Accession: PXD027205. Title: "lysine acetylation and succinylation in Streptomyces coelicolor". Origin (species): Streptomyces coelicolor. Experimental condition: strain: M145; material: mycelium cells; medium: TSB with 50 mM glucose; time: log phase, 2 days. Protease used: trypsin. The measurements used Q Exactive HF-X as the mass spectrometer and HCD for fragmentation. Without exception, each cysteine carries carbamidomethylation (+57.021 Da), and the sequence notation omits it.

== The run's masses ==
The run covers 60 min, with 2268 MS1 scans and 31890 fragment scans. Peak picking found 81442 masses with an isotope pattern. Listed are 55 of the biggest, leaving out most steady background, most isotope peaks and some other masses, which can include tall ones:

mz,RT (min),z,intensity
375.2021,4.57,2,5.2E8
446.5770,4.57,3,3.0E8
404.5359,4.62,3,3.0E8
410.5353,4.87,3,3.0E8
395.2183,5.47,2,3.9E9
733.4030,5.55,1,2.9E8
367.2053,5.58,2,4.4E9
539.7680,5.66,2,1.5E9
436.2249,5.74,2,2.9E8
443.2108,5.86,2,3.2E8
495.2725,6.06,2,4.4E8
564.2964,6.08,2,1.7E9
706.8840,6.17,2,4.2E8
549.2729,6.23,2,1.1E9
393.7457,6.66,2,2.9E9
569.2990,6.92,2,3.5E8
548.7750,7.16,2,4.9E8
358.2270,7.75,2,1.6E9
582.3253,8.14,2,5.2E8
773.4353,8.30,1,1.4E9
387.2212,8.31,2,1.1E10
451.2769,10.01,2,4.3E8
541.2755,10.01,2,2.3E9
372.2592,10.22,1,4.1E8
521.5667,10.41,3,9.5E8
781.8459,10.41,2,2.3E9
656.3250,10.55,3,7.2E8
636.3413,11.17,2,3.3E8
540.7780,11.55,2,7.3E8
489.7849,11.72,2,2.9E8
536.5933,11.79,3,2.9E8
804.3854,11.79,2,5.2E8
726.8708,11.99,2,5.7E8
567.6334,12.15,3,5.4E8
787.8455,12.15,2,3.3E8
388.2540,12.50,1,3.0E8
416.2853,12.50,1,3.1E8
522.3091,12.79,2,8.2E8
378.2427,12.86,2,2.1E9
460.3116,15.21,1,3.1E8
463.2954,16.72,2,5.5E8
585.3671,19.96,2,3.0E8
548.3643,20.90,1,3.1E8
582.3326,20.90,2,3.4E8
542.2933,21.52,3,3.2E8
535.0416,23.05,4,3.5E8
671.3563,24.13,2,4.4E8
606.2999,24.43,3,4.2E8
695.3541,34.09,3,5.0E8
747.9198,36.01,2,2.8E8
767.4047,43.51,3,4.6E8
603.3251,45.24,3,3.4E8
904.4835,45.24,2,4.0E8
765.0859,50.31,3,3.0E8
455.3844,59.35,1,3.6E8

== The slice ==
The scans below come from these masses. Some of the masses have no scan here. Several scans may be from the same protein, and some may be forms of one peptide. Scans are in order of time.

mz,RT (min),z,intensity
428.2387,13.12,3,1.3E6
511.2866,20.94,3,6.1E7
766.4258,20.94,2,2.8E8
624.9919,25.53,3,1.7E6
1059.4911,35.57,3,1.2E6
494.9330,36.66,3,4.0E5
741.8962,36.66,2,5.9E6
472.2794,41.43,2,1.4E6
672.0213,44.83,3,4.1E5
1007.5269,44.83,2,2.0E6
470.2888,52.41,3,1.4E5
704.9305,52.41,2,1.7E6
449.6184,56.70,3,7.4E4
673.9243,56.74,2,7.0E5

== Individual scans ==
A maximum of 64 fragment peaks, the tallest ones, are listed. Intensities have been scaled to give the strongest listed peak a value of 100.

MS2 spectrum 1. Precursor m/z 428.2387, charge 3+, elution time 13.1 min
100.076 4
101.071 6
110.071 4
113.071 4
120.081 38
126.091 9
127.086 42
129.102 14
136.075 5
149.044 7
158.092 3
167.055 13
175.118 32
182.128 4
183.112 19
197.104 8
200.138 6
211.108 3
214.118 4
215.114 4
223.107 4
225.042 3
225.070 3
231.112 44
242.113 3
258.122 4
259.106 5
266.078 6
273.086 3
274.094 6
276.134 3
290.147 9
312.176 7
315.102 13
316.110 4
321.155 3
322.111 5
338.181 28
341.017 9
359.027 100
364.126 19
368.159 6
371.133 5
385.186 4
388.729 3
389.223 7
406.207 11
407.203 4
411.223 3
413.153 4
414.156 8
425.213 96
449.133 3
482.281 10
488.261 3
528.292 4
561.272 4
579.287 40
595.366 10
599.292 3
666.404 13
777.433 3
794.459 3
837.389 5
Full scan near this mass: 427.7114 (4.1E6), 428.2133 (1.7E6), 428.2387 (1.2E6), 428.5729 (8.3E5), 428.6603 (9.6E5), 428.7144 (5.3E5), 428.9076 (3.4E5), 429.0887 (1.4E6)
Annotation:
m/z 120.08: immonium F
m/z 175.12: y1
m/z 666.40: y5
m/z 482.28: y3
m/z 595.37: y4
m/z 126.09: immonium K(ac)-17
m/z 312.18: y2
m/z 389.22: y6-17^2+
m/z 200.14: a2
m/z 101.07: a1
m/z 528.29: y9^2+
m/z 110.07: immonium H
m/z 158.09: y1-17
m/z 794.46: y6
m/z 599.29: b6-18
m/z 211.11: b2-17
m/z 777.43: y6-17
Proposed sequence: QVGGFQALK[+42.0106]HR
P(correct): 0.99
Source protein: Acyl-CoA dehydrogenase (SCO1197, Q9RJX3)

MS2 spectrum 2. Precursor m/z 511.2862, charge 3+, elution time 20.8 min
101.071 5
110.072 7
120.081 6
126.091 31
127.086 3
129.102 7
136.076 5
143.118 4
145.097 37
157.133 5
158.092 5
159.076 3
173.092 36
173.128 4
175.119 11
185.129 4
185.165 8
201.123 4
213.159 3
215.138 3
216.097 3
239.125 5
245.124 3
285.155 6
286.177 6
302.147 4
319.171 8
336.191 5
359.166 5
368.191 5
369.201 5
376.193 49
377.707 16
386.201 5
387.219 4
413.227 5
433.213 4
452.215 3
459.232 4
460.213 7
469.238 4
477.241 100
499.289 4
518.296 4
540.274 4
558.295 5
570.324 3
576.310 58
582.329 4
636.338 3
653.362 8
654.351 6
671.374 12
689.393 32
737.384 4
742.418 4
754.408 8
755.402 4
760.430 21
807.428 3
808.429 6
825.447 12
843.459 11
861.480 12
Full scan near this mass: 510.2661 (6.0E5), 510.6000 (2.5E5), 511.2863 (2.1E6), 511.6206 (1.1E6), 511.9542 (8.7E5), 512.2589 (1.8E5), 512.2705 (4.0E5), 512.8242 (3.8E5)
Annotation:
m/z 477.24: y5
m/z 576.31: y6
m/z 376.19: y4
m/z 145.10: a2
m/z 173.09: b2
m/z 689.39: y7
m/z 126.09: immonium K(ac)-17
m/z 760.43: y8
m/z 377.71: b7-18^2+
m/z 671.37: b6
m/z 825.45: b8-18
m/z 861.48: y9
m/z 175.12: y1
m/z 843.46: b8
m/z 319.17: y3
m/z 653.36: b6-18
m/z 185.17: internal LV-28
m/z 754.41: b7-18
m/z 460.21: y5-17
m/z 654.35: b6-17
m/z 285.16: internal NK[+42.0106]
m/z 286.18: b3
m/z 158.09: y1-17
m/z 558.30: y6-18
m/z 336.19: b6^2+
m/z 386.20: internal TNK[+42.0106]
m/z 368.19: internal TNK[+42.0106]-18
m/z 359.17: y4-17
m/z 413.23: b8-18^2+
m/z 157.13: internal AL-28
m/z 239.13: y5^2+
m/z 755.40: b7-17
m/z 387.22: b4
m/z 201.12: internal VT
m/z 499.29: internal LTNK[+42.0106]
m/z 173.13: internal VT-28
m/z 302.15: y3-17
m/z 143.12: immonium K(ac)
m/z 185.13: internal AL
m/z 742.42: y8-18
m/z 459.23: y5-18
m/z 159.08: internal TG
m/z 215.14: internal LT
m/z 216.10: internal TN
m/z 245.12: y2-17
m/z 570.32: b11-17^2+
m/z 213.16: internal LV
Proposed sequence: TALTNK[+42.0106]TALVTGGSR
P(correct): 0.99
Source protein: 3-oxoacyl-[acyl-carrier protein] reductase (SCO6282, Q93S07)

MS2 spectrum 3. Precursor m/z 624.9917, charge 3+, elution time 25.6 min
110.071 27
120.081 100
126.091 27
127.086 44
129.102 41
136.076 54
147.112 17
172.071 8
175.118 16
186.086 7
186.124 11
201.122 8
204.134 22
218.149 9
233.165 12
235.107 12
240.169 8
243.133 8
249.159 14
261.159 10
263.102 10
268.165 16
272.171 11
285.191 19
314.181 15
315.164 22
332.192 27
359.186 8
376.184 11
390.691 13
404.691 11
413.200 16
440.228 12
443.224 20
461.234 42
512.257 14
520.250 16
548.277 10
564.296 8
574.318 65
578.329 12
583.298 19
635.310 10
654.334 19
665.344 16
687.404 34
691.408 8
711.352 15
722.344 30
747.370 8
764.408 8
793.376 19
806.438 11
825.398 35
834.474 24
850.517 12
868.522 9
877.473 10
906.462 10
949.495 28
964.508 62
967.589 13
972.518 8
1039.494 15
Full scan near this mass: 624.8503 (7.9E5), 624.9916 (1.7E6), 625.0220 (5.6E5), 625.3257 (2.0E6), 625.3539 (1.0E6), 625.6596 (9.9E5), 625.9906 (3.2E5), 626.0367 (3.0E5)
Annotation:
m/z 120.08: immonium F
m/z 574.32: y5
m/z 461.23: y4
m/z 129.10: y1-18
m/z 825.40: b8
m/z 687.40: y6
m/z 949.50: y8
m/z 126.09: immonium K(ac)-17
m/z 332.19: y3
m/z 110.07: immonium H
m/z 834.47: y7
m/z 204.13: y2
m/z 315.16: y3-17
m/z 443.22: y4-18
m/z 654.33: b6
m/z 583.30: b5
m/z 147.11: y1
m/z 413.20: b8^2+
m/z 520.25: b10^2+
m/z 314.18: y3-18
m/z 1039.49: b10
m/z 711.35: b7
m/z 512.26: b4
m/z 233.17: internal FL-28
m/z 235.11: internal DF-28
m/z 186.12: y2-18
m/z 376.18: internal DFL
m/z 404.69: b8-17^2+
m/z 261.16: internal FL
m/z 906.46: b9-18
m/z 263.10: internal DF
m/z 172.07: internal GN
m/z 243.13: internal IE
m/z 186.09: internal QG
Proposed sequence: FGHK[+42.0106]AAGNVDFLIEQGK
P(correct): 0.99
Source protein: Riboflavin biosynthesis protein (SCO5711, Q9Z530)

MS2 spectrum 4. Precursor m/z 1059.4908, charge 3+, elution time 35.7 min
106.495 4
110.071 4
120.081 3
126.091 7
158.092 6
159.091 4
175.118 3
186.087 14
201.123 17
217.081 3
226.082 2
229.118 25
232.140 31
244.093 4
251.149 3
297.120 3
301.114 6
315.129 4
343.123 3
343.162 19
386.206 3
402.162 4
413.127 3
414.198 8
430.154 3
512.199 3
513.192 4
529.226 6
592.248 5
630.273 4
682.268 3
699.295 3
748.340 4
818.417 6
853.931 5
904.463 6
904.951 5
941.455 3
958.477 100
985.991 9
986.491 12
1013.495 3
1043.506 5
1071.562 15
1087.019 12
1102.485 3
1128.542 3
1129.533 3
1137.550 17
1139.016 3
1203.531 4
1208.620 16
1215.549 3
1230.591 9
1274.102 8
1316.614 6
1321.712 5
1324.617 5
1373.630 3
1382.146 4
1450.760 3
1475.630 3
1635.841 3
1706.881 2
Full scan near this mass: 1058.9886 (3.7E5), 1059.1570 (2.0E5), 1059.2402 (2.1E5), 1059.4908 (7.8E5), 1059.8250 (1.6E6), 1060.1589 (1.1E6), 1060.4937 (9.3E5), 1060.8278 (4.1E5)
Annotation: -
Proposed sequence: none found

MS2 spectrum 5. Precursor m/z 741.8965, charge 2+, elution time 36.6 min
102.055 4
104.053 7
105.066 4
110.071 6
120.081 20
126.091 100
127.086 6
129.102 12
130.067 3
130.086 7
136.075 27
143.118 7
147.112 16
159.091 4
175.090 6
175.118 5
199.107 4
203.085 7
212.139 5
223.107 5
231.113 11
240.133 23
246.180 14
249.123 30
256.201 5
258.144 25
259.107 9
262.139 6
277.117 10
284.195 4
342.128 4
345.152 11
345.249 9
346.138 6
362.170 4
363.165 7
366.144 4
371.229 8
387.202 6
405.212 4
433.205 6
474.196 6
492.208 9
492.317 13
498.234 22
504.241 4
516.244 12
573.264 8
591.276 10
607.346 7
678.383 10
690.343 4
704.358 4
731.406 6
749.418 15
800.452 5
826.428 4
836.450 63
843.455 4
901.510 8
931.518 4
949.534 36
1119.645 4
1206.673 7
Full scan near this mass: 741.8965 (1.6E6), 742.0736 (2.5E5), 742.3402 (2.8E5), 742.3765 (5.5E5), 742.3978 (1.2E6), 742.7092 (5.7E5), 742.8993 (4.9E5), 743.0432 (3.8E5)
Annotation:
m/z 126.09: immonium K(ac)-17
m/z 836.45: y8
m/z 949.53: y9
m/z 249.12: a2
m/z 258.14: internal SK[+42.0106]
m/z 240.13: internal SK[+42.0106]-18
m/z 120.08: immonium F
m/z 147.11: y1
m/z 749.42: y7
m/z 246.18: y2
m/z 492.32: y4
m/z 516.24: b4-18
m/z 129.10: y1-18
m/z 678.38: y6
m/z 277.12: b2
m/z 259.11: b2-18
m/z 345.25: y3
m/z 371.23: internal SK[+42.0106]L
m/z 1206.67: y11
m/z 130.09: y1-17
m/z 607.35: y5
m/z 143.12: immonium K(ac)
m/z 731.41: y7-18
m/z 433.21: internal ADFV
m/z 346.14: b3-18
m/z 387.20: internal FSK[+42.0106]-18
m/z 256.20: internal K[+42.0106]L-28
m/z 1119.65: y10
m/z 102.06: a1
m/z 931.52: y9-18
m/z 284.20: internal K[+42.0106]L
m/z 362.17: internal DFV
m/z 405.21: internal FSK[+42.0106]
Proposed sequence: EFSK[+42.0106]LSAADFVVK
P(correct): 0.99
Source protein: Riboflavin biosynthesis protein (SCO5711, Q9Z530)

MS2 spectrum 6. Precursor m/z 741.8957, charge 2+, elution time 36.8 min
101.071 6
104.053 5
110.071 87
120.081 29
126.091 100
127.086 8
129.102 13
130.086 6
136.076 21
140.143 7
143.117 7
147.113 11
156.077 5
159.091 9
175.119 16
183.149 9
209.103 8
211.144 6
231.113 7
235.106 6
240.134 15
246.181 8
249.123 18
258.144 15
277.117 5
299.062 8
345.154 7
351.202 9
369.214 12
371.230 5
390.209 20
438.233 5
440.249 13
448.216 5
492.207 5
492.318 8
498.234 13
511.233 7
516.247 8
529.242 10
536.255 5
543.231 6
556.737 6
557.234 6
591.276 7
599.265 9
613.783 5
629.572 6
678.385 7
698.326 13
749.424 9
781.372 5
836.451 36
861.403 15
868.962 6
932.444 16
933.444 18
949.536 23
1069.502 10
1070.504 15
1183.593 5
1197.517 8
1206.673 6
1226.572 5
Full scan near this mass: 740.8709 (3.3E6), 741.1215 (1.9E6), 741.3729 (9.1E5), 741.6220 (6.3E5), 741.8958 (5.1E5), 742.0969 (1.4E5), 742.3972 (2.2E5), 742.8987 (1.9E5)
The same precursor as scan 5 and at about the same time. The peaks in common include scan 5's y1, y2, y4, y6, y7, y8, y9 and y11.
Annotation:
m/z 126.09: immonium K(ac)-17
m/z 836.45: y8
m/z 120.08: immonium F
m/z 949.54: y9
m/z 249.12: a2
m/z 129.10: y1-18
m/z 147.11: y1
m/z 749.42: y7
m/z 246.18: y2
m/z 516.25: b4-18
m/z 492.32: y4
m/z 143.12: immonium K(ac)
m/z 678.39: y6
m/z 130.09: y1-17
m/z 1206.67: y11
m/z 371.23: internal SK[+42.0106]L
m/z 277.12: b2
Proposed sequence: EFSK[+42.0106]LSAADFVVK
P(correct): 0.99
Source protein: Riboflavin biosynthesis protein (SCO5711, Q9Z530)

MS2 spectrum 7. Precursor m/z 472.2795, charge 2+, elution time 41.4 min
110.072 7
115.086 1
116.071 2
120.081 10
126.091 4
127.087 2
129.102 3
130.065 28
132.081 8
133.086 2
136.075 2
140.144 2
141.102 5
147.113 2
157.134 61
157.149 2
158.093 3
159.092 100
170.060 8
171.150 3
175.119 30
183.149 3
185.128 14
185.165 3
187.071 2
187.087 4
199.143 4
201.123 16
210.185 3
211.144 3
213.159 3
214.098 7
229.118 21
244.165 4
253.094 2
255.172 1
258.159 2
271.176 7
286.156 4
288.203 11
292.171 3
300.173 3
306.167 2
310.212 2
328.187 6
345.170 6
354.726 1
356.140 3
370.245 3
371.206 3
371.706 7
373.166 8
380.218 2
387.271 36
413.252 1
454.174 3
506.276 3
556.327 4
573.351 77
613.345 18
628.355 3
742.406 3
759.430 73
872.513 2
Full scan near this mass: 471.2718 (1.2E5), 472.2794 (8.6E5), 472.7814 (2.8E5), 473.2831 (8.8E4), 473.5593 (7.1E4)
Annotation:
m/z 159.09: immonium W
m/z 573.35: y4
m/z 759.43: y5
m/z 157.13: a2
m/z 387.27: y3
m/z 175.12: y1
m/z 185.13: b2
m/z 288.20: y2
m/z 373.17: internal WW
m/z 271.18: y2-17
m/z 371.71: y5-17^2+
m/z 345.17: internal WW-28
m/z 286.16: internal WV
m/z 556.33: y4-17
m/z 742.41: y5-17
m/z 300.17: internal LW
m/z 158.09: y1-17
m/z 371.21: b3
m/z 213.16: internal VI
m/z 185.17: internal VI-28
m/z 370.25: y3-17
m/z 258.16: internal WV-28
m/z 872.51: y6
m/z 380.22: y5^2+
Proposed sequence: ALWWVIR
P(correct): 0.95
Source protein: Proton transport protein (SCO4498, Q9L0U6)

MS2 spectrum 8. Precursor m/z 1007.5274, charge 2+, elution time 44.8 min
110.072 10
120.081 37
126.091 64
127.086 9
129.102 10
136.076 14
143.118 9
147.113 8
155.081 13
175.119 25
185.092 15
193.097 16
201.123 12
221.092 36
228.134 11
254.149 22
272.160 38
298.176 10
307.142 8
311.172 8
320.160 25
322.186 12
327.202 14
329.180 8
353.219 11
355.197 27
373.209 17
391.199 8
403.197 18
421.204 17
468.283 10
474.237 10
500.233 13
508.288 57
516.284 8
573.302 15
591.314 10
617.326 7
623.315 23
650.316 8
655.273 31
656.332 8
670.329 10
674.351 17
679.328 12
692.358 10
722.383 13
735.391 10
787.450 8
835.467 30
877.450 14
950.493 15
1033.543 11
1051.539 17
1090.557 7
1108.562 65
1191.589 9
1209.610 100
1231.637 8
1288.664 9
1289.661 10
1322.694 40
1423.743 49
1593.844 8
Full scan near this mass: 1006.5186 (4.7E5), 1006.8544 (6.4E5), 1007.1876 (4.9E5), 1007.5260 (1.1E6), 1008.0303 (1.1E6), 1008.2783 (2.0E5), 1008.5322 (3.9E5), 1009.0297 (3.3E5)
Annotation:
m/z 1209.61: y11
m/z 1108.56: y10
m/z 126.09: immonium K(ac)-17
m/z 508.29: y4
m/z 1423.74: y13
m/z 1322.69: y12
m/z 272.16: internal TK[+42.0106]
m/z 120.08: immonium F
m/z 221.09: b2
m/z 835.47: y7
m/z 355.20: internal TK[+42.0106]T-18
m/z 175.12: y1
m/z 320.16: b3
m/z 623.32: y5
m/z 254.15: internal TK[+42.0106]-18
m/z 403.20: b4-18
m/z 674.35: b6-18
m/z 1051.54: y9
m/z 373.21: internal TK[+42.0106]T
m/z 421.20: b4
m/z 193.10: a2
m/z 950.49: y8
m/z 573.30: b5-18
m/z 136.08: immonium Y
m/z 722.38: y6
m/z 201.12: internal VT
m/z 322.19: y2
m/z 591.31: b5
m/z 692.36: b6
m/z 1191.59: y11-18
m/z 143.12: immonium K(ac)
m/z 1593.84: y14
m/z 1090.56: y10-18
Proposed sequence: GYVTK[+42.0106]TITGTDLVDSVFR
P(correct): 0.99
Source protein: Two-component system DNA-binding response regulator (SCO4792, Q9KY72)

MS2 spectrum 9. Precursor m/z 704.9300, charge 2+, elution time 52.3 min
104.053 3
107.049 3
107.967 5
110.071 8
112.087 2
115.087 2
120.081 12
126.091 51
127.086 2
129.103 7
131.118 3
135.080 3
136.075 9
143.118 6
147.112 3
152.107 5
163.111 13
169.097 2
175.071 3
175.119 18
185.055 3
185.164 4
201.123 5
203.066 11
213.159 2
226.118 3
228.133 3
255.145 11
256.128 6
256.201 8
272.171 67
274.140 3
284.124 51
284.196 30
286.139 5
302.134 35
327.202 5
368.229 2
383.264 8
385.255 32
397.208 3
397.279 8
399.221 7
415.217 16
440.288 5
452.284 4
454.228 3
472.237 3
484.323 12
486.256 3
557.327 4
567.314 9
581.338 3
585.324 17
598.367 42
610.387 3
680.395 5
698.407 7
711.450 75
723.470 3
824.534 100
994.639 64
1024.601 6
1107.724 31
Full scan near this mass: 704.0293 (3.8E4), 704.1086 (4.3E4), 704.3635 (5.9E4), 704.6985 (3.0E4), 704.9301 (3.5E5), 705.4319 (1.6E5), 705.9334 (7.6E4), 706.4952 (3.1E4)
Annotation:
m/z 824.53: y7
m/z 711.45: y6
m/z 272.17: y2
m/z 994.64: y8
m/z 126.09: immonium K(ac)-17
m/z 284.12: b3-18
m/z 598.37: y5
m/z 302.13: b3
m/z 385.26: y3
m/z 1107.72: y9
m/z 284.20: internal LK[+42.0106]
m/z 175.12: y1
m/z 585.32: b5
m/z 415.22: b4
m/z 484.32: y4
m/z 255.15: y2-17
m/z 203.07: b2
m/z 567.31: b5-18
m/z 397.28: internal LK[+42.0106]I
m/z 256.20: internal LK[+42.0106]-28
m/z 383.26: internal VLK[+42.0106]
m/z 698.41: b6
m/z 143.12: immonium K(ac)
m/z 1024.60: b9
m/z 680.40: b6-18
m/z 440.29: internal ILNV
m/z 327.20: internal LNV
m/z 185.16: internal VL-28
m/z 557.33: a5
m/z 175.07: a2
m/z 581.34: y5-17
m/z 185.06: b2-18
m/z 228.13: internal LN
m/z 274.14: a3
m/z 397.21: b4-18
m/z 368.23: y3-17
m/z 213.16: internal VL
m/z 112.09: immonium R-17
Proposed sequence: DSVLK[+42.0106]ILNVLPR
P(correct): 0.99
Source protein: Peptidase M48 domain-containing protein (SCO2582, Q9RDK4)

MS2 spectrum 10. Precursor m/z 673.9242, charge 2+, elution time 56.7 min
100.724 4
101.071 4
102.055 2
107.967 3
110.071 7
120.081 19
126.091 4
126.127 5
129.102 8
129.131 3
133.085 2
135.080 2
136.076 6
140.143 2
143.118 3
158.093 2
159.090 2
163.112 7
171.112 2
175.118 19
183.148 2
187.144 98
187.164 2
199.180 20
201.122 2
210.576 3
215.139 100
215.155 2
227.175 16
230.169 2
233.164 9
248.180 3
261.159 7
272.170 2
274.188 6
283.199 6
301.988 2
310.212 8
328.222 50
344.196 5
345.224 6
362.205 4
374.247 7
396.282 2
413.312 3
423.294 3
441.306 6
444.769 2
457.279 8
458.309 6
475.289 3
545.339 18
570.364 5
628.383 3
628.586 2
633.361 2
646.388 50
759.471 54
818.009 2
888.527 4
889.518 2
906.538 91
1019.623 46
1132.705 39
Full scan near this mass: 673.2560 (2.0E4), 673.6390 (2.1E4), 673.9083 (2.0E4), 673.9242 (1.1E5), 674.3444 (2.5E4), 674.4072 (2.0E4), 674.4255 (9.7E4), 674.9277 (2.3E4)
Annotation:
m/z 215.14: b2
m/z 187.14: a2
m/z 906.54: y8
m/z 759.47: y7
m/z 646.39: y6
m/z 328.22: b3
m/z 1019.62: y9
m/z 1132.71: y10
m/z 199.18: internal IL-28
m/z 175.12: y1
m/z 120.08: immonium F
m/z 545.34: y5
m/z 227.18: internal IL
m/z 233.16: internal LF-28
m/z 310.21: b3-18
m/z 261.16: internal LF
m/z 441.31: b4
m/z 274.19: y2
m/z 345.22: y3
m/z 458.31: y4
m/z 344.20: internal FLT-18
m/z 570.36: b5-18
m/z 888.53: y8-18
m/z 362.21: internal FLT
m/z 475.29: internal LFLT
m/z 423.29: b4-18
m/z 413.31: a4
m/z 143.12: internal AV-28
m/z 444.77: y8-18^2+
m/z 889.52: y8-17
m/z 171.11: internal AV
m/z 201.12: internal SL
m/z 158.09: y1-17
Proposed sequence: TILLFLTSLAVR
P(correct): 0.99
Source protein: Peptidase M48 domain-containing protein (SCO2582, Q9RDK4)

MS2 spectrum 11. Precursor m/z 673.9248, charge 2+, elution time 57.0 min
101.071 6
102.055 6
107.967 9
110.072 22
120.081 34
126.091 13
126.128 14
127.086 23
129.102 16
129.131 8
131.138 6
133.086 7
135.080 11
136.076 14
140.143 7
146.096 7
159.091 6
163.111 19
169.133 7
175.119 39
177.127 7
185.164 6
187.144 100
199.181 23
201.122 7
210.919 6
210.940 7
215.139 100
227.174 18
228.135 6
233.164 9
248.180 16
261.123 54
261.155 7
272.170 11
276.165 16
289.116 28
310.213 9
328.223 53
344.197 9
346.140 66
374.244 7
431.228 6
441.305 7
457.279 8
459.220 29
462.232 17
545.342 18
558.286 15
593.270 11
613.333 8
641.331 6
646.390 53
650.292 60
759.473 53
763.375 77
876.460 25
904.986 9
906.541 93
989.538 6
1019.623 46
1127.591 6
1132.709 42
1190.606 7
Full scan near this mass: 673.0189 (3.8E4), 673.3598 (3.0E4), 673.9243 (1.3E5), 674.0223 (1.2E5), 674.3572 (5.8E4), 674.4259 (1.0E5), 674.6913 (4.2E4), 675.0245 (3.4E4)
Same precursor as scan 10 and at about the same time. The peaks in common include that scan's b4, y1, y5, y6, y7, y8, y9 and y10.
Annotation:
m/z 215.14: b2
m/z 187.14: a2
m/z 906.54: y8
m/z 759.47: y7
m/z 646.39: y6
m/z 328.22: b3
m/z 1019.62: y9
m/z 1132.71: y10
m/z 175.12: y1
m/z 120.08: immonium F
m/z 199.18: internal IL-28
m/z 545.34: y5
m/z 227.17: internal IL
m/z 310.21: b3-18
m/z 374.24: internal LLF
m/z 201.12: internal SL
m/z 441.31: b4
Proposed sequence: TILLFLTSLAVR
P(correct): 0.99
Source protein: Peptidase M48 domain-containing protein (SCO2582, Q9RDK4)

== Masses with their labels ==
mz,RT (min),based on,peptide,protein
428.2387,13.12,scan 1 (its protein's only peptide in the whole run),QVGGFQALK[+42.0106]HR,Acyl-CoA dehydrogenase (Q9RJX3) (rests on one peptide)
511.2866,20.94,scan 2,TALTNK[+42.0106]TALVTGGSR,3-oxoacyl-[acyl-carrier protein] reductase (Q93S07)
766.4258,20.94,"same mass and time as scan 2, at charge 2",TALTNK[+42.0106]TALVTGGSR,3-oxoacyl-[acyl-carrier protein] reductase (Q93S07)
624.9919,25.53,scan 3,FGHK[+42.0106]AAGNVDFLIEQGK,Riboflavin biosynthesis protein (Q9Z530)
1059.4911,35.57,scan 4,unknown,-
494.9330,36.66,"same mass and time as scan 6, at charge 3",EFSK[+42.0106]LSAADFVVK,Riboflavin biosynthesis protein (Q9Z530)
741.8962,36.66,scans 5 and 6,EFSK[+42.0106]LSAADFVVK,Riboflavin biosynthesis protein (Q9Z530)
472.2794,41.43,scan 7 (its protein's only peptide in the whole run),ALWWVIR,Proton transport protein (Q9L0U6) (rests on one peptide)
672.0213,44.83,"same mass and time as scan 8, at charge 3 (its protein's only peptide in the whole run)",GYVTK[+42.0106]TITGTDLVDSVFR,Two-component system DNA-binding response regulator (Q9KY72) (rests on one peptide)
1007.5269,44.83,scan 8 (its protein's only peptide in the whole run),GYVTK[+42.0106]TITGTDLVDSVFR,Two-component system DNA-binding response regulator (Q9KY72) (rests on one peptide)
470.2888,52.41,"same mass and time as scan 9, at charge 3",DSVLK[+42.0106]ILNVLPR,Peptidase M48 domain-containing protein (Q9RDK4)
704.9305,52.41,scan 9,DSVLK[+42.0106]ILNVLPR,Peptidase M48 domain-containing protein (Q9RDK4)
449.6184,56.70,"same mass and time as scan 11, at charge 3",TILLFLTSLAVR,Peptidase M48 domain-containing protein (Q9RDK4)
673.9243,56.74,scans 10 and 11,TILLFLTSLAVR,Peptidase M48 domain-containing protein (Q9RDK4)

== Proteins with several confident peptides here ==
- Scans 3, 5 and 6: 2 peptides of Riboflavin biosynthesis protein (SCO5711, Q9Z530). These scans cover residues 97-109 and 128-144 of its 318 residues.
- Scans 9, 10 and 11: 2 peptides of Peptidase M48 domain-containing protein (SCO2582, Q9RDK4). These scans cover residues 155-166 and 245-256 of its 402 residues.